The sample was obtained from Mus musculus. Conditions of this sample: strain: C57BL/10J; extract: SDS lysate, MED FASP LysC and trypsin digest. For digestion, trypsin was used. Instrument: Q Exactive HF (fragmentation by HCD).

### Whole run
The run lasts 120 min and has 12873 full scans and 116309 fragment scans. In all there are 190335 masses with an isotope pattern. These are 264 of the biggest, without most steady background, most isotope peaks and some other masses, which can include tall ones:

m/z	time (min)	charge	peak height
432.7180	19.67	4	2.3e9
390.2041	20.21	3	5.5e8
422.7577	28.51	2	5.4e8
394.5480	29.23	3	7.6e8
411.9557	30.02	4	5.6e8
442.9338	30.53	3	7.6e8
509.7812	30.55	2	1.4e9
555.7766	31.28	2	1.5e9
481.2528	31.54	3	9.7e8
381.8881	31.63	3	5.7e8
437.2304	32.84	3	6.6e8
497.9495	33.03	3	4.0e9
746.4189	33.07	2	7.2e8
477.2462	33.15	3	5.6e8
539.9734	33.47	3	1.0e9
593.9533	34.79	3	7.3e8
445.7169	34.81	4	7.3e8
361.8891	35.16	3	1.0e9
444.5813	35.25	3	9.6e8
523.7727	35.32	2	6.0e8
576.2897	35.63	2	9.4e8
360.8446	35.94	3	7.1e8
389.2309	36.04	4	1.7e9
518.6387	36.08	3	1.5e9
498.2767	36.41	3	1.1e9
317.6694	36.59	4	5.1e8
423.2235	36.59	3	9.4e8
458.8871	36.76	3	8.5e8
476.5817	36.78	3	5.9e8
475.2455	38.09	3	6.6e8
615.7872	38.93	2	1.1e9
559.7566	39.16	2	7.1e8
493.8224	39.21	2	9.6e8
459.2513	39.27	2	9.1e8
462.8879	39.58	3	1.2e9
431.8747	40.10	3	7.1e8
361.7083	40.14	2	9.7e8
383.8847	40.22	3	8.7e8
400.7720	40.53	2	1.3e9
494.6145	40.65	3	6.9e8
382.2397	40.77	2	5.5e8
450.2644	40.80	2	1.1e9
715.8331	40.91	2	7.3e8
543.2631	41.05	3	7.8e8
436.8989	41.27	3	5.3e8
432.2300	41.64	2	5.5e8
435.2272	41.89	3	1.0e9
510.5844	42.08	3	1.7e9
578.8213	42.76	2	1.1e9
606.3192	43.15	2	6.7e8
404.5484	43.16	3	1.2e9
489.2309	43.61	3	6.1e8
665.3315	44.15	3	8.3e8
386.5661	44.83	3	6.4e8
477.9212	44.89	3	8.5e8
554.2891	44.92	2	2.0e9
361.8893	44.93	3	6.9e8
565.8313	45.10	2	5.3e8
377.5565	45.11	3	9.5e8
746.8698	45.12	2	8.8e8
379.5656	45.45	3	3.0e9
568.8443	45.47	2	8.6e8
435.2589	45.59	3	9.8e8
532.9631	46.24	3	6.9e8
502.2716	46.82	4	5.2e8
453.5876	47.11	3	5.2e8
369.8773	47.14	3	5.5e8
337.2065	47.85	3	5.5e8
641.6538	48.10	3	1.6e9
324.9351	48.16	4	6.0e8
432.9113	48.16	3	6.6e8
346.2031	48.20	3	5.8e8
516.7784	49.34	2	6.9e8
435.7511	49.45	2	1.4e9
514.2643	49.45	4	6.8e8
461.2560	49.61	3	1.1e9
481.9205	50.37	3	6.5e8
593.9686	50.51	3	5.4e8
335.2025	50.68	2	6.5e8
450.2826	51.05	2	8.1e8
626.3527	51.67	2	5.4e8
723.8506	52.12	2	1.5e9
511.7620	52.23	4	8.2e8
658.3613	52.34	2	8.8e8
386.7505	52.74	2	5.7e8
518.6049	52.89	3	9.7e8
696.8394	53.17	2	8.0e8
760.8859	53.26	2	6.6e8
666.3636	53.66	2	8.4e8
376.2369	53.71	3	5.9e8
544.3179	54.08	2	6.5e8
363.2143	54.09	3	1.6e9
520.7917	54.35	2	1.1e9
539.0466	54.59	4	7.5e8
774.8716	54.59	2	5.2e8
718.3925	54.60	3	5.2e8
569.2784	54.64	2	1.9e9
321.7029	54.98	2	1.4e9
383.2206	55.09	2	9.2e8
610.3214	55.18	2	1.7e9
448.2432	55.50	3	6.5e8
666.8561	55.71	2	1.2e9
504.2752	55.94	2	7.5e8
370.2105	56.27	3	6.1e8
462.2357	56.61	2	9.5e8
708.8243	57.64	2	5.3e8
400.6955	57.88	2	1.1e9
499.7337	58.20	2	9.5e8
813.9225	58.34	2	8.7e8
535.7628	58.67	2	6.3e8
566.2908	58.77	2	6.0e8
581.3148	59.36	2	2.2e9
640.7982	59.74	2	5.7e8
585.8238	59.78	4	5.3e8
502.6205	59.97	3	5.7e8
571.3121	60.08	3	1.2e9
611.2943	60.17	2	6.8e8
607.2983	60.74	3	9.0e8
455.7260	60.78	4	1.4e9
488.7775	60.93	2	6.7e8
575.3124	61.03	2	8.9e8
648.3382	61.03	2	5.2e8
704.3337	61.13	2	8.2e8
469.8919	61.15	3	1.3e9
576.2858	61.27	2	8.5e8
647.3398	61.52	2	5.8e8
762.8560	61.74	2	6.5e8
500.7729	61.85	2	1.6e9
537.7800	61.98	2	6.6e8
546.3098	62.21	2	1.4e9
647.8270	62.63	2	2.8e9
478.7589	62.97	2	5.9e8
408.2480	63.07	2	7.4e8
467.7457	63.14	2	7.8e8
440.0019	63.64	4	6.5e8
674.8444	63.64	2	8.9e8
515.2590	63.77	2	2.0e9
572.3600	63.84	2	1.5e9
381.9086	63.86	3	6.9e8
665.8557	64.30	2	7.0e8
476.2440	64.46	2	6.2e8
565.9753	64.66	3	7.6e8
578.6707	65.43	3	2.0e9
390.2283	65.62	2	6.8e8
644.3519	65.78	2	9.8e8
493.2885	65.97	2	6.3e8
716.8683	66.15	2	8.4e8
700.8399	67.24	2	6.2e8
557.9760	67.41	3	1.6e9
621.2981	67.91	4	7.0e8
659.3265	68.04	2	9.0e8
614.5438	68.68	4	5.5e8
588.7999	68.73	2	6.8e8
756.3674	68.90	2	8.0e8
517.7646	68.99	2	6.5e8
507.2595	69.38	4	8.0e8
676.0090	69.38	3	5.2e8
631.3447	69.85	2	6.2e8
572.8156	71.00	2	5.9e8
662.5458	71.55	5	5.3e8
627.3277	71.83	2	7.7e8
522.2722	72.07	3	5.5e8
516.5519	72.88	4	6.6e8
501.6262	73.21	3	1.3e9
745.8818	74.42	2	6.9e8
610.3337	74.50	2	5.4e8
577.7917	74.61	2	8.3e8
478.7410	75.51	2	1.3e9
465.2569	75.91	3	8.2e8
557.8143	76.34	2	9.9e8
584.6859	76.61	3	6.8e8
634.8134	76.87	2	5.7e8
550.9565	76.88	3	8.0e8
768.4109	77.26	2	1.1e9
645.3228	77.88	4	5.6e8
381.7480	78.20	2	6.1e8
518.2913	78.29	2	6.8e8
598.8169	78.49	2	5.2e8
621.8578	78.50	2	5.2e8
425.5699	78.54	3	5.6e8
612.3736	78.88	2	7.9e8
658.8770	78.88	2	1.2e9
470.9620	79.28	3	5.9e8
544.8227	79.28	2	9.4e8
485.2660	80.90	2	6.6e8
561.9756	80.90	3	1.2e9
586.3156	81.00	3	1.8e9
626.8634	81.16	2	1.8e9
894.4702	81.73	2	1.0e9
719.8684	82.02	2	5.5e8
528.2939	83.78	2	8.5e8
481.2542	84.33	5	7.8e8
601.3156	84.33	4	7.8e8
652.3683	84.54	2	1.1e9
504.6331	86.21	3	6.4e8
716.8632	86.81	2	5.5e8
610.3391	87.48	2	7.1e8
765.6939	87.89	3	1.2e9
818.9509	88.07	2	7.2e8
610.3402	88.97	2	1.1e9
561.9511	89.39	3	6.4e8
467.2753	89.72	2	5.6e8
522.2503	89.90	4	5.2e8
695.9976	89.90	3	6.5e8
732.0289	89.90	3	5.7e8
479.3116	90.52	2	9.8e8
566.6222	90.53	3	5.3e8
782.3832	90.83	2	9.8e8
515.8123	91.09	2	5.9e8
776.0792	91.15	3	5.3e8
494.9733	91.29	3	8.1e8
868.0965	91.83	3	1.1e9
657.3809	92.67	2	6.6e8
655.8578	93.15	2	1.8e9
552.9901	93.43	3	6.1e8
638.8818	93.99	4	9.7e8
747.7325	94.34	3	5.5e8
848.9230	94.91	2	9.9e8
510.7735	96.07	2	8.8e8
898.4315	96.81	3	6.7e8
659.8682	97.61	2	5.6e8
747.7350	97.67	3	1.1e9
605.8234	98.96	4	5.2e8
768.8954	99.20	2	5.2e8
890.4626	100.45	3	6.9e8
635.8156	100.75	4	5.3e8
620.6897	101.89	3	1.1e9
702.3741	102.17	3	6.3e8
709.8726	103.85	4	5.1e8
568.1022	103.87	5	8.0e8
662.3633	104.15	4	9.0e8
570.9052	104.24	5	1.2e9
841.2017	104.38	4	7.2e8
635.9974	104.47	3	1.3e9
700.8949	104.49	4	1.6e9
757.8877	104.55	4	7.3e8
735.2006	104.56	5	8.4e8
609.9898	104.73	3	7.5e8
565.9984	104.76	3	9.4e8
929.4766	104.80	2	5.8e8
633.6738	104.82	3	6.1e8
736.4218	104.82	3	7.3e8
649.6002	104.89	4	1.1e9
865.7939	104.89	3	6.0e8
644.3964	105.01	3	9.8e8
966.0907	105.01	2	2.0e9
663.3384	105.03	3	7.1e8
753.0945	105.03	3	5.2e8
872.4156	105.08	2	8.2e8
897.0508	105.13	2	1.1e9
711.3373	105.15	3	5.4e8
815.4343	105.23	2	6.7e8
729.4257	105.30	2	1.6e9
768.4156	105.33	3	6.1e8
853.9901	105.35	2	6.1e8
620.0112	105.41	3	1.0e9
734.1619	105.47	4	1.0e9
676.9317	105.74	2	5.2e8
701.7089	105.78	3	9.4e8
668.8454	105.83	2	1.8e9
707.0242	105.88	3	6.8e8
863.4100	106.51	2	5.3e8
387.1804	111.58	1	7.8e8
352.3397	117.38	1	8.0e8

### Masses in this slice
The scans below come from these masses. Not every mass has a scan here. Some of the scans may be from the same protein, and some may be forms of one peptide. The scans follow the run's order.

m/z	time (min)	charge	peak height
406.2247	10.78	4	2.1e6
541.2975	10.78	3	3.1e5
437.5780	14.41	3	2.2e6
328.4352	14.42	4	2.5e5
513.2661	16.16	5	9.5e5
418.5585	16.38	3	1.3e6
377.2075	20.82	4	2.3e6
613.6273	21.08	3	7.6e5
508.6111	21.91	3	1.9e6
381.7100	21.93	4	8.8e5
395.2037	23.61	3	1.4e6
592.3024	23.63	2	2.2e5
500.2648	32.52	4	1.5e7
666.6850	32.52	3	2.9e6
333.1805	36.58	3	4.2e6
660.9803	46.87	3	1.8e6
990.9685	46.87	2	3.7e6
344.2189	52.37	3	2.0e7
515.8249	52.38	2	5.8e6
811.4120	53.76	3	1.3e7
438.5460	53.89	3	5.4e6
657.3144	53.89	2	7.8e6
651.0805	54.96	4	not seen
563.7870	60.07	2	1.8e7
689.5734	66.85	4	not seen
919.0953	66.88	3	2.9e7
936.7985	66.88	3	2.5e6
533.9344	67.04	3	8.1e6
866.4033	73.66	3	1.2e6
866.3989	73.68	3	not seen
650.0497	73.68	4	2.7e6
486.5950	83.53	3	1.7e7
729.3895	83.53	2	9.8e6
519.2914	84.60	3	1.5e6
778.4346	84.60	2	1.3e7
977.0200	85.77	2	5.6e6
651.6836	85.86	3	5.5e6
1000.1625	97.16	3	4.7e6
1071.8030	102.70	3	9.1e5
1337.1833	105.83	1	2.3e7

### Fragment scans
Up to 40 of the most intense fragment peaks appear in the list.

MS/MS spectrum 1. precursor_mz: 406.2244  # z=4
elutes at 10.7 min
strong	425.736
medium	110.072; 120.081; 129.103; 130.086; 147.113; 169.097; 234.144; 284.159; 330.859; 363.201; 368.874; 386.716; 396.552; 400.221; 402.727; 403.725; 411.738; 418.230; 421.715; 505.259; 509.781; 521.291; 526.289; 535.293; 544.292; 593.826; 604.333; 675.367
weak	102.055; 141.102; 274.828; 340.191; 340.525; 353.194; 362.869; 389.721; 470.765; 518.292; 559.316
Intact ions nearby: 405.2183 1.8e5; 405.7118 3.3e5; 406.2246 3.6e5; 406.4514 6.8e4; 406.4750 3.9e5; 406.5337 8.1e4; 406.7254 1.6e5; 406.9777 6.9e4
Fragment ions:
mz,ion
147.113,y1 +K
234.144,y2 +S
418.230,y4 +PS
505.259,y5 +S
604.333,y6 +V
675.367,y7 +A
386.716,y8^2 +P
425.736,b7^2
284.159,b7^3
509.781,b9^2 +PA
340.191,b9^3
559.316,b10^2 +V
129.103,y1-H2O
130.086,y1-NH3
400.221,y4-H2O
593.826,b11-H2O^2
141.102,PA-CO internal
169.097,PA internal
110.072,imm(H)
Leading candidate: RTTPRTHPAVSPSSK (confidence 0.99)
Source protein: Ankyrin-2 (Ank2, Q8C8R3)

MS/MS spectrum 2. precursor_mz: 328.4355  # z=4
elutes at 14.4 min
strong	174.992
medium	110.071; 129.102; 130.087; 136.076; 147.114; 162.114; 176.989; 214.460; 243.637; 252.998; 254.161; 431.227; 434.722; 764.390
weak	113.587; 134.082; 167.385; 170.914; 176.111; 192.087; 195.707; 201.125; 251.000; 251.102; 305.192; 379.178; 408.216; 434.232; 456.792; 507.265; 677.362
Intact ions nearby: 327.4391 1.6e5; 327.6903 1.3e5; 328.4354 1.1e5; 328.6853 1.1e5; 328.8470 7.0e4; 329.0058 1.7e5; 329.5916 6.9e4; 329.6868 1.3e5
Fragment ions:
mz,ion
147.114,y1 +K
677.362,y6
764.390,y7 +S
431.227,y8^2 +P
254.161,b2 +RP
176.111,b3^2 +P
129.102,y1-H2O
130.087,y1-NH3
Leading candidate: RPPVPSSGRTEK (confidence 0.99)
Source protein: Ankyrin-2 (Ank2, Q8C8R3)

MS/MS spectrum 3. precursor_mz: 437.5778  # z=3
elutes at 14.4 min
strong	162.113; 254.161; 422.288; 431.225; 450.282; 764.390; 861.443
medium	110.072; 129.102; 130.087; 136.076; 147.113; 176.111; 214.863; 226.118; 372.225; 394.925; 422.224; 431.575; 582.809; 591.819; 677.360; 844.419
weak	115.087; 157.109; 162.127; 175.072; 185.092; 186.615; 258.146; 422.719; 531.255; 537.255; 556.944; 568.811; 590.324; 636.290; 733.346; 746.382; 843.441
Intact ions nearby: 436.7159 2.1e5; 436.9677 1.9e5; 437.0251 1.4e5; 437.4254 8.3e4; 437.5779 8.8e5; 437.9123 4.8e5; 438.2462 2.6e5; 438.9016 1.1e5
The same neutral mass as scan 2, in a different charge state and at about the same time. Recurring here: scan 2's b2, b3^2, y1, y6, y7 and y8^2.
Fragment ions:
mz,ion
147.113,y1 +K
590.324,y5
677.360,y6 +S
764.390,y7 +S
861.443,y8 +P
431.225,y8^2
254.161,b2 +RP
176.111,b3^2 +P
450.282,b4 +V
582.809,b11^2
129.102,y1-H2O
130.087,y1-NH3
258.146,y2-H2O
746.382,y7-H2O
844.419,y8-NH3
422.224,y8-H2O^2
568.811,y11-H2O^2
422.288,a4
431.575,p-H2O^3
175.072,SS internal
185.092,PS internal
Leading candidate: RPPVPSSGRTEK (confidence 0.99)
Source protein: Ankyrin-2 (Ank2, Q8C8R3)

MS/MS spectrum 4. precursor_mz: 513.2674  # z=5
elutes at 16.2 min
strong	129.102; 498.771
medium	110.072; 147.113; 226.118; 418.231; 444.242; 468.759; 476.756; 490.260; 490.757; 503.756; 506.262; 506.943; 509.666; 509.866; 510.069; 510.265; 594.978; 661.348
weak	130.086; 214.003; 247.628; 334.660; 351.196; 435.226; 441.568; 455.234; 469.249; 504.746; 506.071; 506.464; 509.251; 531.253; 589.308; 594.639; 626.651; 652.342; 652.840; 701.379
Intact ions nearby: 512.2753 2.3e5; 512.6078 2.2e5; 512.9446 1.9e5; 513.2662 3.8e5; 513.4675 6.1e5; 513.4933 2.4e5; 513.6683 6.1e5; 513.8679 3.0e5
Fragment ions:
mz,ion
147.113,y1 +K
418.231,y4 +PSS
701.379,y7 +PVS
351.196,y7^2
661.348,y12^2
594.639,y17^3
247.628,b4^2
334.660,b6^2 +SS
129.102,y1-H2O
130.086,y1-NH3
652.342,y12-H2O^2
652.840,y12-NH3^2
509.666,p-H2O^5
509.866,p-NH3^5
110.072,imm(H)
510.069,p-NH3^5 isotope
510.265,p-NH3^5 2nd isotope
594.978,y17^3 isotope
Leading candidate: AERHSSLSSSAKPERHTPVSPSSK (confidence 0.90)
Source protein: Ankyrin-2 (Ank2, Q8C8R3)

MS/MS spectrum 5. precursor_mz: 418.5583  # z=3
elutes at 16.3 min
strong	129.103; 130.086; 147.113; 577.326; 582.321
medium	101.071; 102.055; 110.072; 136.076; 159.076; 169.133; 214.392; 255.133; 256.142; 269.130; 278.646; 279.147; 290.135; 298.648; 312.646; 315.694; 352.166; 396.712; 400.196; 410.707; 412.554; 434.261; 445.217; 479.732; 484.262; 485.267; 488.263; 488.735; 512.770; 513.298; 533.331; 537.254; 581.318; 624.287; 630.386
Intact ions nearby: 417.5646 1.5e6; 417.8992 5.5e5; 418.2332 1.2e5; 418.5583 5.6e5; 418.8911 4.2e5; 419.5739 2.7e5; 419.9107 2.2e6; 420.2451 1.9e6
Fragment ions:
mz,ion
147.113,y1 +K
434.261,y4 +SSL
533.331,y5 +V
630.386,y6 +P
315.694,y6^2
400.196,b3 +NER
537.254,b4 +H
269.130,b4^2
624.287,b5 +S
312.646,b5^2
410.707,b7^2 +PV
129.103,y1-H2O
130.086,y1-NH3
352.166,b6-H2O^2
445.217,b8-H2O^2
488.735,b9-H2O^2
412.554,p-H2O^3
102.055,imm(E)
110.072,imm(H)
Leading candidate: NERHSPVSSLK (confidence 0.99)
Source protein: Ankyrin-2 (Ank2, Q8C8R3)

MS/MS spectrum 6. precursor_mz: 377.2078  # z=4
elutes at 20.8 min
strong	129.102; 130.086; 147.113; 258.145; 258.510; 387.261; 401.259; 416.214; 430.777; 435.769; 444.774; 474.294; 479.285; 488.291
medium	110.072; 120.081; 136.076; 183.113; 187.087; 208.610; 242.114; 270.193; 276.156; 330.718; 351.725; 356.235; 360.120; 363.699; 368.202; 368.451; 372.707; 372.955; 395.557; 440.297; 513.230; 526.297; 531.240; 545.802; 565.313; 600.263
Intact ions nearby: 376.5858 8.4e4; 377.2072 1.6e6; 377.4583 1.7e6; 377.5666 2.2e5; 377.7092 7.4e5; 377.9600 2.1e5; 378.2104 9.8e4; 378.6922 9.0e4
Fragment ions:
mz,ion
147.113,y1 +K
276.156,y2 +E
416.214,y4 +GT(-18.01)
208.610,y4^2
531.240,y5 +D
270.193,b4^2
351.725,b5^2 +Y
401.259,b6^2 +V
444.774,b7^2 +S
488.291,b8^2 +S
545.802,b9^2 +D
129.102,y1-H2O
130.086,y1-NH3
258.145,y2-H2O
513.230,y5-H2O
600.263,y6-H2O
435.769,b7-H2O^2
479.285,b8-H2O^2
565.313,b10-H2O^2
372.707,p-H2O^4
136.076,imm(Y)
372.955,p-H2O^4 isotope
Leading candidate: IIRRYVSSDGT(-18.01)EK (confidence 0.70); or IIRRYVSSD(-18.01)GTEK (confidence 0.10)
Same sequence; the site is what is uncertain.
Source protein: Ankyrin-2 (Ank2, Q8C8R3), if the peptide is right

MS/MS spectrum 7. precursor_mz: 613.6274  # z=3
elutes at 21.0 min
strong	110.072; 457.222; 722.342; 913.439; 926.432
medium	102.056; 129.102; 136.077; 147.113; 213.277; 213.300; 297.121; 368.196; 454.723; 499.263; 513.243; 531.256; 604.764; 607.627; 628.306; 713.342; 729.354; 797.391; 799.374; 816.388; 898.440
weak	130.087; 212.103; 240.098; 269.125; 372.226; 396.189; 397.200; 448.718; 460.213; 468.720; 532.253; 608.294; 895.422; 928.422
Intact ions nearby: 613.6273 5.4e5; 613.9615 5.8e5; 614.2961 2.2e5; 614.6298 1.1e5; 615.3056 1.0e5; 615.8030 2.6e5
Fragment ions:
mz,ion
147.113,y1 +K
499.263,y4 +HSQ
628.306,y5 +E
729.354,y6 +T
816.388,y7 +S
913.439,y8 +P
457.222,y8^2
722.342,y13^2
240.098,b3 +(-17.03)-QGA
297.121,b4 +G
396.189,b5 +V
797.391,b9
926.432,b10 +E
129.102,y1-H2O
130.087,y1-NH3
895.422,y8-H2O
713.342,y13-H2O^2
212.103,a3
269.125,a4
368.196,a5
898.440,a10
607.627,p-H2O^3
102.056,imm(E)
110.072,imm(H)
Leading candidate: (-17.03)-QGAGVTRGSEPSTEHSQK (confidence 0.99)
Source protein: Ankyrin-2 (Ank2, Q8C8R3)

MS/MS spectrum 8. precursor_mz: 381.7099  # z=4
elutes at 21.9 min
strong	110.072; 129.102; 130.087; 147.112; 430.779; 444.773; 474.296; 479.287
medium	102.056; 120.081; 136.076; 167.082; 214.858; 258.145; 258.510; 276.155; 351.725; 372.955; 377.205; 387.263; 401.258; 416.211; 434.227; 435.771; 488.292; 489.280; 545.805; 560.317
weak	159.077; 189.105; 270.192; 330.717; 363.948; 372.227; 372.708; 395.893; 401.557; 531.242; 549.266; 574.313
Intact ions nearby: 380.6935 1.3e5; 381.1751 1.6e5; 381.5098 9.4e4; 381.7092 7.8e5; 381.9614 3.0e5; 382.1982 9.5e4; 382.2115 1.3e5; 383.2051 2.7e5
Fragment ions:
mz,ion
147.112,y1 +K
276.155,y2 +E
377.205,y3 +T
189.105,y3^2
434.227,y4 +G
270.192,b4^2
351.725,b5^2 +Y
401.258,b6^2 +V
444.773,b7^2 +S
488.292,b8^2 +S
545.805,b9^2 +D
574.313,b10^2 +G
129.102,y1-H2O
130.087,y1-NH3
258.145,y2-H2O
416.211,y4-H2O
531.242,y5-H2O
435.771,b7-H2O^2
479.287,b8-H2O^2
159.077,GT internal
102.056,imm(E)
136.076,imm(Y)
Leading candidate: IIRRYVSSDGTEK (confidence 0.99)
Source protein: Ankyrin-2 (Ank2, Q8C8R3)

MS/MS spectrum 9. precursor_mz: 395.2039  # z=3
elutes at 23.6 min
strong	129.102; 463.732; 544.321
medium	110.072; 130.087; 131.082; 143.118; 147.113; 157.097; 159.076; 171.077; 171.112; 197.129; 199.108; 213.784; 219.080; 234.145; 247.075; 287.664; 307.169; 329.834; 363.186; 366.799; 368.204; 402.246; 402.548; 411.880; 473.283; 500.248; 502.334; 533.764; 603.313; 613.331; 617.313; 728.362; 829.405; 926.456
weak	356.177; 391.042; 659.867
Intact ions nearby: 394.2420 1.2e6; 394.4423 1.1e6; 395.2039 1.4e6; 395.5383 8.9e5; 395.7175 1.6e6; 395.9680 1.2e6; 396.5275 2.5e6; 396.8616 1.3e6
Fragment ions:
mz,ion
147.113,y1 +K
363.186,y3 +SE
500.248,y4 +H
613.331,y5 +I
307.169,y5^2
728.362,y6 +D
829.405,y7 +T
926.456,y8 +P
463.732,y8^2
157.097,b2 +VG
130.087,y1-NH3
533.764,y10-H2O^2
129.102,a2
131.082,GT-CO internal
159.076,GT internal
171.112,TP-CO internal
199.108,TP internal
110.072,imm(H)
Leading candidate: VGTPTDIHSEK (confidence 0.99)
Source protein: Ankyrin-2 (Ank2, Q8C8R3)

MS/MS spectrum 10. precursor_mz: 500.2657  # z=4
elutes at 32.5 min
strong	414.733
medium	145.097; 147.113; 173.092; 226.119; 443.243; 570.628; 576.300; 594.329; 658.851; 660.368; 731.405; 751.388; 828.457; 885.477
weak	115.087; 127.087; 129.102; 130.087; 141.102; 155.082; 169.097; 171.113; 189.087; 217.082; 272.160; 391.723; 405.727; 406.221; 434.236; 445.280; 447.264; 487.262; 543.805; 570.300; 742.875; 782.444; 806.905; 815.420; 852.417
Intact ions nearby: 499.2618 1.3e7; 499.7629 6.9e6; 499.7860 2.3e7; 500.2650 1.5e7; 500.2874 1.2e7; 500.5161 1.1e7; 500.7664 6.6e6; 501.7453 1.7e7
Fragment ions:
mz,ion
147.113,y1 +K
447.264,y4 +GRS
487.262,y9^2
543.805,y10^2 +L
594.329,y11^2 +T
658.851,y12^2 +E
751.388,y14^2 +GQ
815.420,y15^2 +Q
576.300,y16^3 +P
173.092,b2 +TA
272.160,b3 +V
129.102,y1-H2O
130.087,y1-NH3
742.875,y14-NH3^2
806.905,y15-NH3^2
155.082,b2-H2O
145.097,a2
Leading candidate: TAVPQGQETLSRAPDGRSK (confidence 0.99)
Source protein: Ankyrin-2 (Ank2, Q8C8R3)

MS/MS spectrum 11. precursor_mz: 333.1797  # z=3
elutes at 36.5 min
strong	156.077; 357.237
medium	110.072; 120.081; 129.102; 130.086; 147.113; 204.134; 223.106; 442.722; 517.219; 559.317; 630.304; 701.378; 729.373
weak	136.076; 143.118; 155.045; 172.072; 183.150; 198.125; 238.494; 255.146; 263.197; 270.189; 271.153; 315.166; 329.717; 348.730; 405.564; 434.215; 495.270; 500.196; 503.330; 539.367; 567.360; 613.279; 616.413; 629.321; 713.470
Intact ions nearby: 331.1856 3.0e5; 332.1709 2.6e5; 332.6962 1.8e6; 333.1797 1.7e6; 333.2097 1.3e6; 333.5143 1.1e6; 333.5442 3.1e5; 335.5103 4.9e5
Fragment ions:
mz,ion
156.077,y1 +H
255.146,y2 +V
442.722,y7^2
630.304,b5
434.215,y7-NH3^2
613.279,b5-NH3
517.219,NRMD internal
110.072,imm(H)
Leading candidate: INRMDIVH (confidence 0.98)
Source protein: Ankyrin-2 (Ank2, Q8C8R3)

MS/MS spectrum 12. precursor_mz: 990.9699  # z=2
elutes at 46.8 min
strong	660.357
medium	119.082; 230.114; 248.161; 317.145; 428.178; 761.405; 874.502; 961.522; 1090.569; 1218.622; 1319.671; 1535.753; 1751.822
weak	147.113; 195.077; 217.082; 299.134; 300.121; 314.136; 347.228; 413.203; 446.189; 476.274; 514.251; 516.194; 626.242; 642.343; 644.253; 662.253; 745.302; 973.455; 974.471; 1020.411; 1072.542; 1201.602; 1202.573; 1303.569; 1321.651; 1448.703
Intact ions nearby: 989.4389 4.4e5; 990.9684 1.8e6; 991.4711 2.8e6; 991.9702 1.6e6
Fragment ions:
mz,ion
147.113,y1 +K
248.161,y2 +T
347.228,y3 +V
476.274,y4 +E
660.357,y6 +PS
761.405,y7 +T
961.522,y9 +SL
1090.569,y10 +E
1218.622,y11 +Q
1319.671,y12 +T
1448.703,y13 +E
1535.753,y14 +S
1751.822,y16 +SE
230.114,b2 +TQ
317.145,b3 +S
446.189,b4 +E
1020.411,b9
642.343,y6-H2O
1201.602,y11-NH3
299.134,b3-H2O
300.121,b3-NH3
428.178,b4-H2O
516.194,b5-NH3
644.253,b6-H2O
745.302,b7-H2O
1303.569,b12-H2O
217.082,SE internal
314.136,PSE internal
413.203,PSEV internal
514.251,PSEVT internal
Leading candidate: TQSESETQESLTPSEVTK (confidence 0.99)
Source protein: Ankyrin-2 (Ank2, Q8C8R3)

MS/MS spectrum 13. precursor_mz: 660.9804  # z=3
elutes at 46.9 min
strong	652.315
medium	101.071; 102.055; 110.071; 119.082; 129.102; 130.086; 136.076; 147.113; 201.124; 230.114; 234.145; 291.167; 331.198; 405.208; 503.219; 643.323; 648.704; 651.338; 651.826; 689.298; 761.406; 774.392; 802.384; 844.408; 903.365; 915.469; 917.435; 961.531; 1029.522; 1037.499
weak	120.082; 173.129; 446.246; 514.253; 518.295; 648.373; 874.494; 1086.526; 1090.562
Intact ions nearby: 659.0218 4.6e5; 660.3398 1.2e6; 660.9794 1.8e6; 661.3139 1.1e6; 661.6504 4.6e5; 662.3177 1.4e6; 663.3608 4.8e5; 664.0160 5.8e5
Same neutral mass as scan 12, in a different charge state and at about the same time. The peaks in common include scan 12's b2, y1, y7, y9 and y10.
Fragment ions:
mz,ion
147.113,y1 +K
761.406,y7
874.494,y8 +L
961.531,y9 +S
1090.562,y10 +E
230.114,b2 +TQ
129.102,y1-H2O
130.086,y1-NH3
643.323,y6-NH3
651.338,y12-H2O^2
651.826,y12-NH3^2
514.253,PSEVT internal
101.071,imm(Q)
102.055,imm(E)
Leading candidate: TQSESETQESLTPSEVTK (confidence 0.90)
Source protein: Ankyrin-2 (Ank2, Q8C8R3)

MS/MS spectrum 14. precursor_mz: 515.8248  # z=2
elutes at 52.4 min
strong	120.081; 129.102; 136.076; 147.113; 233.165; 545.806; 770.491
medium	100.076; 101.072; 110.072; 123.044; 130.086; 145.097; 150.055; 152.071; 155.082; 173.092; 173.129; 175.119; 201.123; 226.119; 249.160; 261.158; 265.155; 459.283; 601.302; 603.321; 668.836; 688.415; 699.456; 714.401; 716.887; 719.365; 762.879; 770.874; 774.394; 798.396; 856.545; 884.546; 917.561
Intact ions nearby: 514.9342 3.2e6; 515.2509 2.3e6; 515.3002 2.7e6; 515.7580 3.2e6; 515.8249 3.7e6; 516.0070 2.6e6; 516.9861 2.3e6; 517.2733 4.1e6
Fragment ions:
mz,ion
147.113,y1 +K
699.456,y6
770.491,y7 +A
917.561,y8 +F
459.283,y8^2
261.158,b2 +LF
688.415,b6
884.546,b8 +PV
129.102,y1-H2O
130.086,y1-NH3
233.165,a2
856.545,a8
120.081,imm(F)
Leading candidate: LFASRLPVK (confidence 0.99)
Source protein: Ankyrin-2 (Ank2, Q8C8R3)

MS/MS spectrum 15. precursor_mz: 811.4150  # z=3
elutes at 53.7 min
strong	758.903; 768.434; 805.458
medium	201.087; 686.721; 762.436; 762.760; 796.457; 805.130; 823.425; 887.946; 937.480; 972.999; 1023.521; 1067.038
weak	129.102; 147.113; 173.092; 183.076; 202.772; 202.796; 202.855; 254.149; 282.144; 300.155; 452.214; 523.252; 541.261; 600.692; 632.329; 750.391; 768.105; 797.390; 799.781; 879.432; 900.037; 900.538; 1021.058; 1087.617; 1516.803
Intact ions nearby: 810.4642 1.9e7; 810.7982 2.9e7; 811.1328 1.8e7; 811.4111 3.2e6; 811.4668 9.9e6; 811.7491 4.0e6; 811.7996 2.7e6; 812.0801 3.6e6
Fragment ions:
mz,ion
147.113,y1 +K
1516.803,y14
758.903,y14^2
823.425,y15^2 +E
887.946,y16^2 +E
937.480,y17^2 +V
972.999,y18^2 +A
1023.521,y19^2 +T
1067.038,y20^2 +S
201.087,b2 +EA
300.155,b3 +V
129.102,y1-H2O
750.391,y14-NH3^2
879.432,y16-NH3^2
183.076,b2-H2O
282.144,b3-H2O
541.261,b6-H2O
173.092,a2
Leading candidate: EAVSTAVEEPPTTQRSDSLSTVK (confidence 0.90)
Source protein: Ankyrin-2 (Ank2, Q8C8R3)

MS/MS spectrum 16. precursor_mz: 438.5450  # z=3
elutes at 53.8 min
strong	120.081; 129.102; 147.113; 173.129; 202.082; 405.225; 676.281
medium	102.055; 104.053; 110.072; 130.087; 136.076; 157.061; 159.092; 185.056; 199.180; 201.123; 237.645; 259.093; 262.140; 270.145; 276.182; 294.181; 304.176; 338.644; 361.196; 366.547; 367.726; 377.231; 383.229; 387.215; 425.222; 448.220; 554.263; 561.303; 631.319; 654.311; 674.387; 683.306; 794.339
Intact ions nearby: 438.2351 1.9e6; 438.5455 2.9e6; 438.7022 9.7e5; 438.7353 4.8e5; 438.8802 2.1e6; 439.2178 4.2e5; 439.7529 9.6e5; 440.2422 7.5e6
Fragment ions:
mz,ion
147.113,y1 +K
294.181,y2 +F
425.222,y3 +M
554.263,y4 +E
683.306,y5 +E
304.176,b2 +RF
405.225,b3 +T
631.319,b5 +PE
129.102,y1-H2O
130.087,y1-NH3
794.339,y6-H2O
387.215,b3-H2O
276.182,a2
377.231,a3
102.055,imm(E)
104.053,imm(M)
120.081,imm(F)
Leading candidate: RFTPEEEMFK (confidence 0.99)
Source protein: Ankyrin-2 (Ank2, Q8C8R3)

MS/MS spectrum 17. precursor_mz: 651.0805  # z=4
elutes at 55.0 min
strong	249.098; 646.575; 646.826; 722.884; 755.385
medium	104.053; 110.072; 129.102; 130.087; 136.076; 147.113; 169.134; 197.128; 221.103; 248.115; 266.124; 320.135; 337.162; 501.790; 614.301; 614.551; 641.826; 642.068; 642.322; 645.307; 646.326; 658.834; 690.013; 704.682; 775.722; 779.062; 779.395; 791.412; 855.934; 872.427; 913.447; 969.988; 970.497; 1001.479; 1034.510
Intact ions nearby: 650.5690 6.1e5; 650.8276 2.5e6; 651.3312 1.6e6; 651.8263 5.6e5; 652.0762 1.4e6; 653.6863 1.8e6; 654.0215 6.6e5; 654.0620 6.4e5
Fragment ions:
mz,ion
147.113,y1 +K
501.790,y8^2
722.884,y12^2
791.412,y13^2 +H
855.934,y14^2 +E
913.447,y15^2 +D
969.988,y16^2 +I
755.385,y19^3 +PVE
779.062,y20^3 +A
266.124,b2 +QH
337.162,b3 +A
1034.510,b18^2
129.102,y1-H2O
130.087,y1-NH3
248.115,b2-H2O
249.098,b2-NH3
320.135,b3-NH3
872.427,b8-H2O
1001.479,b9-H2O
646.326,p-H2O^4
646.575,p-NH3^4
169.134,PV-CO internal
197.128,PV internal
110.072,imm(H)
646.826,p-NH3^4 isotope
779.395,y20^3 isotope
970.497,y16^2 isotope
Leading candidate: QHAPVEIDEHPCIEVRVDRETK isolated at M+1 (confidence 0.90)
Source protein: Ankyrin-2 (Ank2, Q8C8R3)

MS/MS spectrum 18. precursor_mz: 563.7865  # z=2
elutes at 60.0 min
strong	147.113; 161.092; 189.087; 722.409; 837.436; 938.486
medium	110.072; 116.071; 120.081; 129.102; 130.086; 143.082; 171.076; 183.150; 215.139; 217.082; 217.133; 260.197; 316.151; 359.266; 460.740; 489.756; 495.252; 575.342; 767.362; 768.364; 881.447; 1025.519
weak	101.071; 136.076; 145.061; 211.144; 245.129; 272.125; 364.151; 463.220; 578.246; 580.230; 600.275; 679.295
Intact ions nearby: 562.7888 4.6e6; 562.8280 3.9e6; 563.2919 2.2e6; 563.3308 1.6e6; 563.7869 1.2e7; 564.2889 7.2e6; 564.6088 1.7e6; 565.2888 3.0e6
Fragment ions:
mz,ion
147.113,y1 +K
260.197,y2 +I
359.266,y3 +V
575.342,y5 +SE
722.409,y6 +F
837.436,y7 +D
938.486,y8 +T
1025.519,y9 +S
189.087,b2 +TS
129.102,y1-H2O
130.086,y1-NH3
460.740,y8-H2O^2
171.076,b2-H2O
272.125,b3-H2O
161.092,a2
217.082,TD internal
316.151,SEV internal
364.151,TDF internal
463.220,FSEV internal
120.081,imm(F)
Leading candidate: TSTDFSEVIK (confidence 0.99)
Source protein: Ankyrin-2 (Ank2, Q8C8R3)

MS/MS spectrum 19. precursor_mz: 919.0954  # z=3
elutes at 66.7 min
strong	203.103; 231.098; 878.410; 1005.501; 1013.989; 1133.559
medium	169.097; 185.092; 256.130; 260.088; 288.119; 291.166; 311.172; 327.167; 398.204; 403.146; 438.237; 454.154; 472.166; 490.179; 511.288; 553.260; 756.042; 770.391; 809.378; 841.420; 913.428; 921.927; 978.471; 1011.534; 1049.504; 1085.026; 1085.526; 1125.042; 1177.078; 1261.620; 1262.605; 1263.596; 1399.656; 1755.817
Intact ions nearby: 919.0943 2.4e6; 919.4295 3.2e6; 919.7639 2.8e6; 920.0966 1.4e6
Fragment ions:
mz,ion
291.166,y3 +SGK
438.237,y4 +F
553.260,y5 +D
809.378,y7 +QQ
1005.501,y9 +PV
1262.605,y11 +QE
1399.656,y12 +H
1755.817,y15 +PQM
878.410,y15^2
921.927,y16^2 +S
978.471,y17^2 +L
1013.989,y18^2 +A
1049.504,y19^2 +A
1085.026,y20^2 +A
1133.559,y21^2 +P
1177.078,y22^2 +S
231.098,b2 +TE
288.119,b3 +G
403.146,b4 +D
490.179,b5 +S
913.428,b10
1125.042,y21-NH3^2
472.166,b5-H2O
203.103,a2
169.097,PA internal
185.092,SP internal
256.130,SPA internal
260.088,GDS internal
311.172,PAAA internal
327.167,SPAA internal
511.288,PAAALS internal
1085.526,y20^2 isotope
Leading candidate: TEGDSPAAALSPQMHQEPVQQDFSGK (confidence 0.99)
Source protein: Ankyrin-2 (Ank2, Q8C8R3)

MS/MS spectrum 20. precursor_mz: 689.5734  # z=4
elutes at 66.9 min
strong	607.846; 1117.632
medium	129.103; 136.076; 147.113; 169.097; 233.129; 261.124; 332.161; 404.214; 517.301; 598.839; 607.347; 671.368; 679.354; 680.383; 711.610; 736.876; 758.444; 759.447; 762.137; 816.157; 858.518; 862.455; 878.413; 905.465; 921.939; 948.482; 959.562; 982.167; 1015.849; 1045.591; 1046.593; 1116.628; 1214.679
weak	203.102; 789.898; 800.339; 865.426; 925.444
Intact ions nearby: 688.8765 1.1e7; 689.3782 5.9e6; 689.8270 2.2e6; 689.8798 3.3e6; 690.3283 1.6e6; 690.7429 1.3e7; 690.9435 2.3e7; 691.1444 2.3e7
Fragment ions:
mz,ion
147.113,y1 +K
878.413,y15^2
921.939,y16^2 +S
800.339,b9
129.103,y1-H2O
332.161,y6-H2O^2
203.102,a2
Leading candidate: TEGDSPAAALSPQMHQEPVQQDFSGK (confidence 0.60)
Source protein: Ankyrin-2 (Ank2, Q8C8R3), if the peptide is right
Likely interfering peptide: YPASTVQILGAEK (2+, m/z 688.88): b2 261.124, y4 404.214, y5 517.301, y7 758.444, y10 1045.591, y11 1116.628

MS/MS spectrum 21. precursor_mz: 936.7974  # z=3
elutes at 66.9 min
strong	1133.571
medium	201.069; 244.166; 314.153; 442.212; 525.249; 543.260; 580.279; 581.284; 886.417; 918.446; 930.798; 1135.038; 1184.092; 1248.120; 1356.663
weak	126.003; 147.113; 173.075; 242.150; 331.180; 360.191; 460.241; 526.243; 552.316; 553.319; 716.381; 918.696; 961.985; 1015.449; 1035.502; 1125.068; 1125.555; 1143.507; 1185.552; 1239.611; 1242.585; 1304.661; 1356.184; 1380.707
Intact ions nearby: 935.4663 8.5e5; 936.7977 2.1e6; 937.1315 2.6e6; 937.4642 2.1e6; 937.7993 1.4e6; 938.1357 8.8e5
Fragment ions:
mz,ion
147.113,y1 +K
244.166,y2 +P
460.241,y4 +SE
886.417,y8
1015.449,y9 +E
1143.507,y10 +Q
1242.585,y11 +V
1035.502,y19^2
1133.571,y21^2 +PV
1184.092,y22^2 +T
1248.120,y23^2 +Q
1304.661,y24^2 +L
201.069,b2 +PC
314.153,b3 +L
442.212,b4 +Q
543.260,b5 +T
1356.663,b13
961.985,b18^2
1239.611,y23-NH3^2
525.249,b5-H2O
173.075,a2
930.798,p-H2O^3
242.150,LQ internal
Leading candidate: PCLQTPVTSERGSPIVQEPEEASEPK (confidence 0.99)
Source protein: Ankyrin-2 (Ank2, Q8C8R3)

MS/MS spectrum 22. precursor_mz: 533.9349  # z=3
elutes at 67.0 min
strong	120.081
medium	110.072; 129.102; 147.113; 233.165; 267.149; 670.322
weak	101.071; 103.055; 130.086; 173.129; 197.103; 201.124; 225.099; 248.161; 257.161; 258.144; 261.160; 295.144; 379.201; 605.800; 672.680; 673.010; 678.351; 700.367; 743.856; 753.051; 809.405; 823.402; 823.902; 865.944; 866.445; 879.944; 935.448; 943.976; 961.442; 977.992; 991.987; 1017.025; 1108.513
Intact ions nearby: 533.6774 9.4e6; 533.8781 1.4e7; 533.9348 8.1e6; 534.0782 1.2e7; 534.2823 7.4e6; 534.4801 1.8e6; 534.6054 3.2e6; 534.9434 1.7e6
Fragment ions:
mz,ion
147.113,y1 +K
248.161,y2 +T
379.201,y3 +M
678.351,y6 +AID
605.800,y11^2
670.322,y12^2 +E
743.856,y13^2 +F
261.160,b2 +LF
129.102,y1-H2O
130.086,y1-NH3
233.165,a2
120.081,imm(F)
Leading candidate: LFEMTRSGAIDMTK (confidence 0.99)
Source protein: Ankyrin-2 (Ank2, Q8C8R3)

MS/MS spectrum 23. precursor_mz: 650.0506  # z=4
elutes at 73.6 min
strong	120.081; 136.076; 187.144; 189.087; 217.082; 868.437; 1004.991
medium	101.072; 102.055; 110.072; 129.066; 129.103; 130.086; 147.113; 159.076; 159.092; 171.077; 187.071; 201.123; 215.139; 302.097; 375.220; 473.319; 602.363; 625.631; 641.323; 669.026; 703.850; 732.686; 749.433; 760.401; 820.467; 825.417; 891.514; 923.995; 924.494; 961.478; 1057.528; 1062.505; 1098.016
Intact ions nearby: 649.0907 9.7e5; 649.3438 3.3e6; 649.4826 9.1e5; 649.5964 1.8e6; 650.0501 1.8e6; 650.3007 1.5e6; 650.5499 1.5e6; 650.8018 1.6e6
Fragment ions:
mz,ion
147.113,y1 +K
473.319,y4 +ARV
602.363,y5 +E
749.433,y6 +F
375.220,y6^2
820.467,y7 +A
891.514,y8 +A
703.850,y12^2
760.401,y13^2 +I
868.437,y15^2 +SE
961.478,y16^2 +W
641.323,y16^3
1004.991,y17^2 +S
1062.505,y18^2 +D
1098.016,y19^2 +A
217.082,b2 +TD
129.103,y1-H2O
130.086,y1-NH3
189.087,a2
159.076,DA-CO internal
187.071,DA internal
302.097,DAD internal
102.055,imm(E)
120.081,imm(F)
159.092,imm(W)
Leading candidate: TDADADSWSEIREDDAAFEARVK (confidence 0.99)
Source protein: Ankyrin-2 (Ank2, Q8C8R3)

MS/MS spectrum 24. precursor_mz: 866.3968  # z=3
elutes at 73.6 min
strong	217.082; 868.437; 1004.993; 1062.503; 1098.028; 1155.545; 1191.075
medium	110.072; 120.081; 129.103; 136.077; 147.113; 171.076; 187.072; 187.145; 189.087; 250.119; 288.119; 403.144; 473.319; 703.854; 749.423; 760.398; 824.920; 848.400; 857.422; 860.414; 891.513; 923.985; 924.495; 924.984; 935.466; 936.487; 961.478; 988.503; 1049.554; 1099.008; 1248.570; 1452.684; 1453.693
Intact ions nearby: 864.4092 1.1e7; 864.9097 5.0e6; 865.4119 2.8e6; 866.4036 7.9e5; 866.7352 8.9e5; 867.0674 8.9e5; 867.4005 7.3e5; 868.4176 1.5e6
Same neutral mass as scan 23, in a different charge state and at about the same time. Shared peaks include scan 23's y8, y12^2, y13^2, y15^2, y16^2, y17^2, y18^2 and y19^2.
Fragment ions:
mz,ion
147.113,y1 +K
473.319,y4 +ARV
749.423,y6 +FE
891.513,y8 +AA
703.854,y12^2
760.398,y13^2 +I
824.920,y14^2 +E
868.437,y15^2 +S
961.478,y16^2 +W
1004.993,y17^2 +S
1062.503,y18^2 +D
1098.028,y19^2 +A
1155.545,y20^2 +D
1248.570,y22^2 +DA
217.082,b2 +TD
288.119,b3 +A
403.144,b4 +D
129.103,y1-H2O
189.087,a2
187.072,DA internal
120.081,imm(F)
Leading candidate: TDADADSWSEIREDDAAFEARVK (confidence 0.99)
Source protein: Ankyrin-2 (Ank2, Q8C8R3)

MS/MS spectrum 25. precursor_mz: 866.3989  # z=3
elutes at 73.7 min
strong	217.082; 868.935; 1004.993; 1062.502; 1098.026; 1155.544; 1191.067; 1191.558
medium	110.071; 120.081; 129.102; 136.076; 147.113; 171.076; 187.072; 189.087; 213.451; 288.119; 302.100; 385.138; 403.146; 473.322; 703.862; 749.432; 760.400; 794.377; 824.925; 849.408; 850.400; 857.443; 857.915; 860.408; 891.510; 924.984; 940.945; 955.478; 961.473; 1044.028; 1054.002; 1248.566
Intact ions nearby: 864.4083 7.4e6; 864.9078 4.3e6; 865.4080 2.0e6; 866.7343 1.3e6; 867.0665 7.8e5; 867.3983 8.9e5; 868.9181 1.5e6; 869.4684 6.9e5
The same neutral mass as scan 23, at another charge and at about the same time. Recurring here: that scan's y6, y8, y12^2, y13^2, y16^2, y17^2, y18^2 and y19^2.
Fragment ions:
mz,ion
147.113,y1 +K
473.322,y4 +ARV
749.432,y6 +FE
891.510,y8 +AA
703.862,y12^2
760.400,y13^2 +I
824.925,y14^2 +E
961.473,y16^2 +WS
1004.993,y17^2 +S
1062.502,y18^2 +D
1098.026,y19^2 +A
1155.544,y20^2 +D
1191.067,y21^2 +A
794.377,y21^3
1248.566,y22^2 +D
217.082,b2 +TD
288.119,b3 +A
403.146,b4 +D
129.102,y1-H2O
1054.002,y18-NH3^2
385.138,b4-H2O
189.087,a2
860.408,p-H2O^3
187.072,DA internal
302.100,DAD internal
120.081,imm(F)
Leading candidate: TDADADSWSEIREDDAAFEARVK (confidence 0.99)
Source protein: Ankyrin-2 (Ank2, Q8C8R3)

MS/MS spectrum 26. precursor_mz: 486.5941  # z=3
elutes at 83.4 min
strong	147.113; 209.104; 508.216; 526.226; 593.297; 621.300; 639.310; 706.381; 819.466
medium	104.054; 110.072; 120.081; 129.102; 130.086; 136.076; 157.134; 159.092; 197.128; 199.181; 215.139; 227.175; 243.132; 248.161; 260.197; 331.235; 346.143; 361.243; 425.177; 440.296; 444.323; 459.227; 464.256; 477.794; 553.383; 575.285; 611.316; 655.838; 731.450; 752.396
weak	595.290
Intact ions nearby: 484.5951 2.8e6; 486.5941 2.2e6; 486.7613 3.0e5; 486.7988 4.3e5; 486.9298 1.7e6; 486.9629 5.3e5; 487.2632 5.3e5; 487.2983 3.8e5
Fragment ions:
mz,ion
147.113,y1 +K
248.161,y2 +T
361.243,y3 +L
464.256,y4 +C
593.297,y5 +E
706.381,y6 +I
819.466,y7 +L
209.104,b2 +HA
425.177,b4 +TD
526.226,b5 +T
639.310,b6 +I
752.396,b7 +L
129.102,y1-H2O
130.086,y1-NH3
575.285,y5-H2O
508.216,b5-H2O
621.300,b6-H2O
611.316,a6
197.128,TI-H2O internal
199.181,IL-CO internal
215.139,TI internal
227.175,IL internal
243.132,IE internal
346.143,IEC internal
459.227,LIEC internal
110.072,imm(H)
Leading candidate: HATDTILIECLTK (confidence 0.99)
Source protein: Ankyrin-2 (Ank2, Q8C8R3)

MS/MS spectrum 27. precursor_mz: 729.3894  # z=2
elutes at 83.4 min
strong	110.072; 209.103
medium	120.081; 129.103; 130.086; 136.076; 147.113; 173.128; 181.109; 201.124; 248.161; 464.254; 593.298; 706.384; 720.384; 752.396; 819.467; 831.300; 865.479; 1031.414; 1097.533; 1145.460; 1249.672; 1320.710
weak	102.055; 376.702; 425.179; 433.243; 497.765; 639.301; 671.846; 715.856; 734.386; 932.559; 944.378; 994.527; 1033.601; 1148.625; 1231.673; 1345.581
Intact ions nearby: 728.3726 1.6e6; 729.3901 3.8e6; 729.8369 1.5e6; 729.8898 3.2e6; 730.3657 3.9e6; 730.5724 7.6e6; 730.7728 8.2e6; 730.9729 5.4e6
Same neutral mass as scan 26, in a different charge state and at about the same time. Recurring here: that scan's b4, b7, y1, y2, y4, y5, y6 and y7.
Fragment ions:
mz,ion
147.113,y1 +K
248.161,y2 +T
464.254,y4 +CL
593.298,y5 +E
706.384,y6 +I
819.467,y7 +L
1033.601,y9 +TI
1148.625,y10 +D
1249.672,y11 +T
1320.710,y12 +A
209.103,b2 +HA
425.179,b4 +TD
752.396,b7 +TIL
376.702,b7^2
865.479,b8 +I
433.243,b8^2
994.527,b9 +E
497.765,b9^2
1097.533,b10 +C
129.103,y1-H2O
130.086,y1-NH3
1231.673,y11-H2O
734.386,b7-H2O
181.109,a2
720.384,p-H2O^2
102.055,imm(E)
110.072,imm(H)
Leading candidate: HATDTILIECLTK (confidence 0.99)
Source protein: Ankyrin-2 (Ank2, Q8C8R3)

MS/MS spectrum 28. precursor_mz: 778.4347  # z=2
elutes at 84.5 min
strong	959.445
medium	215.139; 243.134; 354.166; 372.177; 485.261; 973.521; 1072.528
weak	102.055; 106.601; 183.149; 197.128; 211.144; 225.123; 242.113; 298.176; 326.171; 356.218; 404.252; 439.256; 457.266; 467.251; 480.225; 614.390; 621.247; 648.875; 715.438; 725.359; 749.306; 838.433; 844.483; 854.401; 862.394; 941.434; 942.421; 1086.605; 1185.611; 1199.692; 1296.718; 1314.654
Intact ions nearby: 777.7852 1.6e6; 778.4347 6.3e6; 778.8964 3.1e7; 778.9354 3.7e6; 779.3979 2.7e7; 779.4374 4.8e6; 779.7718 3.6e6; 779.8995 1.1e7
Fragment ions:
mz,ion
404.252,y4
614.390,y6 +PI
715.438,y7 +T
844.483,y8 +E
973.521,y9 +E
1086.605,y10 +I
1199.692,y11 +L
648.875,y12^2 +P
242.113,b3-H2O
102.055,imm(E)
Leading candidate: ATSPLIEETPIGSIK (confidence 0.90)
Source protein: Ankyrin-2 (Ank2, Q8C8R3)
Likely interfering peptide: EIEIIPLQRDDES (2+, m/z 778.90): b2 243.134, b3 372.177, b4 485.261, y5 621.247, y6 749.306, y7 862.394, y8 959.445, y9 1072.528, y10 1185.611, y11 1314.654

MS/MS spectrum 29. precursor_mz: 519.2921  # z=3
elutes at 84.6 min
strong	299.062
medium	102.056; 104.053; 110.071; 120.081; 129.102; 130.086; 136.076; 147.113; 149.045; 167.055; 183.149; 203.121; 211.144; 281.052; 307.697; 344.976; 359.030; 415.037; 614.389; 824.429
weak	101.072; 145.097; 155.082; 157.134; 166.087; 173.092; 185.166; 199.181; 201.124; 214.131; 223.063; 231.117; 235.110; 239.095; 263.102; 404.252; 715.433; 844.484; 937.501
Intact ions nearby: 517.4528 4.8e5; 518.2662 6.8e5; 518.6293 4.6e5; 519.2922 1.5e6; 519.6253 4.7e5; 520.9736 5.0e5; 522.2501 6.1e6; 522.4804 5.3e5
The same neutral mass as scan 28, at another charge and at about the same time. Recurring here: scan 28's y4, y6, y7 and y8.
Fragment ions:
mz,ion
147.113,y1 +K
404.252,y4 +GSI
614.389,y6 +PI
307.697,y6^2
715.433,y7 +T
844.484,y8 +E
173.092,b2 +AT
129.102,y1-H2O
130.086,y1-NH3
155.082,b2-H2O
145.097,a2
102.056,imm(E)
Leading candidate: ATSPLIEETPIGSIK (confidence 0.90)
Source protein: Ankyrin-2 (Ank2, Q8C8R3)

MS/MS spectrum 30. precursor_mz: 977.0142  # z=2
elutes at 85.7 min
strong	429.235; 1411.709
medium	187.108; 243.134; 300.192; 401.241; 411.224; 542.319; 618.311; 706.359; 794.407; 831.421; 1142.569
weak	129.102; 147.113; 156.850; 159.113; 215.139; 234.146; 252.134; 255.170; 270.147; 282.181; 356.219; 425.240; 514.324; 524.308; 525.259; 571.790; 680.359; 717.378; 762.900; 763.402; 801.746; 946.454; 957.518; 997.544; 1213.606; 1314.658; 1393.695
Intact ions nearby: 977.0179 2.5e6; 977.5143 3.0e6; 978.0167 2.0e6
Fragment ions:
mz,ion
147.113,y1 +K
234.146,y2 +S
618.311,y6
717.378,y7 +V
831.421,y8 +N
946.454,y9 +D
1142.569,y11 +PV
571.790,y11^2
1213.606,y12 +A
1314.658,y13 +T
1411.709,y14 +P
706.359,y14^2
762.900,y15^2 +I
187.108,b2 +SV
300.192,b3 +I
429.235,b4 +E
542.319,b5 +I
129.102,y1-H2O
1393.695,y14-H2O
282.181,b3-H2O
411.224,b4-H2O
524.308,b5-H2O
159.113,a2
401.241,a4
514.324,a5
215.139,IE-CO internal
243.134,IE internal
252.134,PTA-H2O internal
270.147,PTA internal
356.219,IEI internal
763.402,y15^2 isotope
Leading candidate: SVIEIPTAPVDNVPSAESK (confidence 0.99)
Source protein: Ankyrin-2 (Ank2, Q8C8R3)

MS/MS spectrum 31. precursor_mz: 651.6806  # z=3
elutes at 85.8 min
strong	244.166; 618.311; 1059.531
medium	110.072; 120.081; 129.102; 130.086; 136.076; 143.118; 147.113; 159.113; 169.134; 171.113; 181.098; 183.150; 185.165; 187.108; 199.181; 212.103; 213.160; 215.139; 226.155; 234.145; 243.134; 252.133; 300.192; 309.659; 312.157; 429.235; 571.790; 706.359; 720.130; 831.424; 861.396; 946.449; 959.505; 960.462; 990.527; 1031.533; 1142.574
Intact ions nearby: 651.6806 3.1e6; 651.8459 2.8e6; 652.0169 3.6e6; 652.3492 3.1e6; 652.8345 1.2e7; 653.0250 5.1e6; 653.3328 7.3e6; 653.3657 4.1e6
Same neutral mass as scan 30, at another charge and at about the same time. Shared peaks include that scan's y1, y2, y6, y8, y9, y11, y11^2 and y14^2.
Fragment ions:
mz,ion
147.113,y1 +K
234.145,y2 +S
618.311,y6
309.659,y6^2
831.424,y8 +NV
946.449,y9 +D
1142.574,y11 +PV
571.790,y11^2
706.359,y14^2 +PTA
187.108,b2 +SV
300.192,b3 +I
429.235,b4 +E
129.102,y1-H2O
130.086,y1-NH3
159.113,a2
312.157,PVD internal
Leading candidate: SVIEIPTAPVDNVPSAESK (confidence 0.99)
Source protein: Ankyrin-2 (Ank2, Q8C8R3)

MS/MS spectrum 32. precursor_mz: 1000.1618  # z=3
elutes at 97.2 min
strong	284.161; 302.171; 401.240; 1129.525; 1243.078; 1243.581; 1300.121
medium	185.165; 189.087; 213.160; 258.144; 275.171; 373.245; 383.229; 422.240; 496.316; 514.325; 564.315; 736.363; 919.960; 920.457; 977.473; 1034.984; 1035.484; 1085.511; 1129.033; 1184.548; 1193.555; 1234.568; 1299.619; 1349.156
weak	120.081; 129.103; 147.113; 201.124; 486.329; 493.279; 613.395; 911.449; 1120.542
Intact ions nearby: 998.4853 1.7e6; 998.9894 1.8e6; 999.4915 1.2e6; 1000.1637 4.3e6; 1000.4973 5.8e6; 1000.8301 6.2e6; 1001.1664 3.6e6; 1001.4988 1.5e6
Fragment ions:
mz,ion
147.113,y1 +K
275.171,y2 +Q
422.240,y3 +F
493.279,y4 +A
564.315,y5 +A
736.363,y7 +GD
919.960,y16^2
977.473,y17^2 +D
1034.984,y18^2 +D
1085.511,y19^2 +T
1129.033,y20^2 +S
1193.555,y21^2 +E
1243.078,y22^2 +V
1299.619,y23^2 +I
1349.156,y24^2 +V
189.087,b2 +TS
302.171,b3 +L
401.240,b4 +V
514.325,b5 +I
613.395,b6 +V
129.103,y1-H2O
258.144,y2-NH3
911.449,y16-NH3^2
1184.548,y21-H2O^2
1234.568,y22-NH3^2
284.161,b3-H2O
383.229,b4-H2O
496.316,b5-H2O
373.245,a4
486.329,a5
185.165,LV-CO internal
201.124,SL internal
213.160,LV internal
120.081,imm(F)
920.457,y16^2 isotope
1035.484,y18^2 isotope
1129.525,y20^2 isotope
1243.581,y22^2 isotope
1300.121,y23^2 isotope
Leading candidate: TSLVIVESTDDQSQVFERLDGDAAFQK (confidence 0.99)
Source protein: Ankyrin-2 (Ank2, Q8C8R3)

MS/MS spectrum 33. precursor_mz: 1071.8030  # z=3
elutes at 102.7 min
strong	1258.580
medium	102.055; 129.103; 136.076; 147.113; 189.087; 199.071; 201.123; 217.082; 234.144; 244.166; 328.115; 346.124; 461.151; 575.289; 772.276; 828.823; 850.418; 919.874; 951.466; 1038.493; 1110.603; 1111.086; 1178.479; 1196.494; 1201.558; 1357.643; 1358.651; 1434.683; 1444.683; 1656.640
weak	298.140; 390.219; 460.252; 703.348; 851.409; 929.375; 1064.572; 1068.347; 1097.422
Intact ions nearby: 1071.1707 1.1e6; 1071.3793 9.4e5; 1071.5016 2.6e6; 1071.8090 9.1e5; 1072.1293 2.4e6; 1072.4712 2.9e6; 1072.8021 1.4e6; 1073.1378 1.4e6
Fragment ions:
mz,ion
147.113,y1 +K
244.166,y2 +P
575.289,y5 +DCL
703.348,y6 +Q
850.418,y7 +F
951.466,y8 +T
1038.493,y9 +S
1201.558,y10 +Y
1258.580,y11 +G
1357.643,y12 +V
1444.683,y13 +S
217.082,b2 +ES
346.124,b3 +E
772.276,b7
1097.422,b10 +PPM
1196.494,b11 +V
1656.640,b15
828.823,b15^2
129.103,y1-H2O
199.071,b2-H2O
328.115,b3-H2O
1178.479,b11-H2O
919.874,b17-H2O^2
102.055,a1
189.087,a2
201.123,IS internal
461.151,SEED internal
136.076,imm(Y)
1358.651,y12 isotope
Leading candidate: ESESSDHPPMVSEEDISVGYSTFQDCLPK (confidence 0.99)
Source protein: Ankyrin-2 (Ank2, Q8C8R3)

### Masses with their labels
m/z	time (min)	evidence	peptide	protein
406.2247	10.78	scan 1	RTTPRTHPAVSPSSK	Ank2
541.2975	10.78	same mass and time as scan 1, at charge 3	RTTPRTHPAVSPSSK	Ank2
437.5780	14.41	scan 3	RPPVPSSGRTEK	Ank2
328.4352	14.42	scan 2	RPPVPSSGRTEK	Ank2
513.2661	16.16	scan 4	AERHSSLSSSAKPERHTPVSPSSK	Ank2
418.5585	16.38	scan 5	NERHSPVSSLK	Ank2
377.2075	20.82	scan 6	IIRRYVSSDGT(-18.01)EK (uncertain)	Ank2, if the peptide is right
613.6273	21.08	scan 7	(-17.03)-QGAGVTRGSEPSTEHSQK	Ank2
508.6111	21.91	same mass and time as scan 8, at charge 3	IIRRYVSSDGTEK	Ank2
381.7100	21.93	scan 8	IIRRYVSSDGTEK	Ank2
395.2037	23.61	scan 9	VGTPTDIHSEK	Ank2
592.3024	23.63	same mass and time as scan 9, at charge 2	VGTPTDIHSEK	Ank2
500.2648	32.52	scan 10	TAVPQGQETLSRAPDGRSK	Ank2
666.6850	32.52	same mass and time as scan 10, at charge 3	TAVPQGQETLSRAPDGRSK	Ank2
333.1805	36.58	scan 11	INRMDIVH	Ank2
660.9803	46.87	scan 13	TQSESETQESLTPSEVTK	Ank2
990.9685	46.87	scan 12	TQSESETQESLTPSEVTK	Ank2
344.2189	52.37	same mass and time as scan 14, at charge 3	LFASRLPVK	Ank2
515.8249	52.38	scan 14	LFASRLPVK	Ank2
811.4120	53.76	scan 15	EAVSTAVEEPPTTQRSDSLSTVK	Ank2
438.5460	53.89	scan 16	RFTPEEEMFK	Ank2
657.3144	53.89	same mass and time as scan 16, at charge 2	RFTPEEEMFK	Ank2
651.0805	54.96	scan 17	QHAPVEIDEHPCIEVRVDRETK isolated at M+1	Ank2
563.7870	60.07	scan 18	TSTDFSEVIK	Ank2
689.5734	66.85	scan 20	TEGDSPAAALSPQMHQEPVQQDFSGK (uncertain)	Ank2, if the peptide is right
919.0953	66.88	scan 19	TEGDSPAAALSPQMHQEPVQQDFSGK	Ank2
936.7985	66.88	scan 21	PCLQTPVTSERGSPIVQEPEEASEPK	Ank2
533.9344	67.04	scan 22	LFEMTRSGAIDMTK	Ank2
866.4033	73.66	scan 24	TDADADSWSEIREDDAAFEARVK	Ank2
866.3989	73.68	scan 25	TDADADSWSEIREDDAAFEARVK	Ank2
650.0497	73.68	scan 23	TDADADSWSEIREDDAAFEARVK	Ank2
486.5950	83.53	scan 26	HATDTILIECLTK	Ank2
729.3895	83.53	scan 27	HATDTILIECLTK	Ank2
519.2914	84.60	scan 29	ATSPLIEETPIGSIK	Ank2
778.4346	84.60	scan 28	ATSPLIEETPIGSIK	Ank2
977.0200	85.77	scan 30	SVIEIPTAPVDNVPSAESK	Ank2
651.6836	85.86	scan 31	SVIEIPTAPVDNVPSAESK	Ank2
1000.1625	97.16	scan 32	TSLVIVESTDDQSQVFERLDGDAAFQK	Ank2
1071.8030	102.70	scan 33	ESESSDHPPMVSEEDISVGYSTFQDCLPK	Ank2
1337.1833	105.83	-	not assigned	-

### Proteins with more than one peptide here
- Scans 1, 2, 3, 4, 5, 7, 8, 9, 10, 11, 12, 13, 14, 15, 16, 17, 18, 19, 21, 22, 23, 24, 25, 26, 27, 28, 29, 30, 31, 32 and 33: 24 peptides of Ankyrin-2 (Ank2, Q8C8R3). These scans cover residues 1571-1592, 1720-1734, 1767-1781, 1788-1811, 1847-1857, 1873-1884, 2095-2104, 2230-2240, 2255-2272, 2322-2339, 2540-2549, 2995-3017, 3065-3078, 3173-3195, 3236-3254, 3324-3342, 3390-3398, 3580-3600, 3653-3707, 3752-3777, 3785-3811 and 3844-3856 of its 3898 residues. Scans 6 and 20 may belong here too.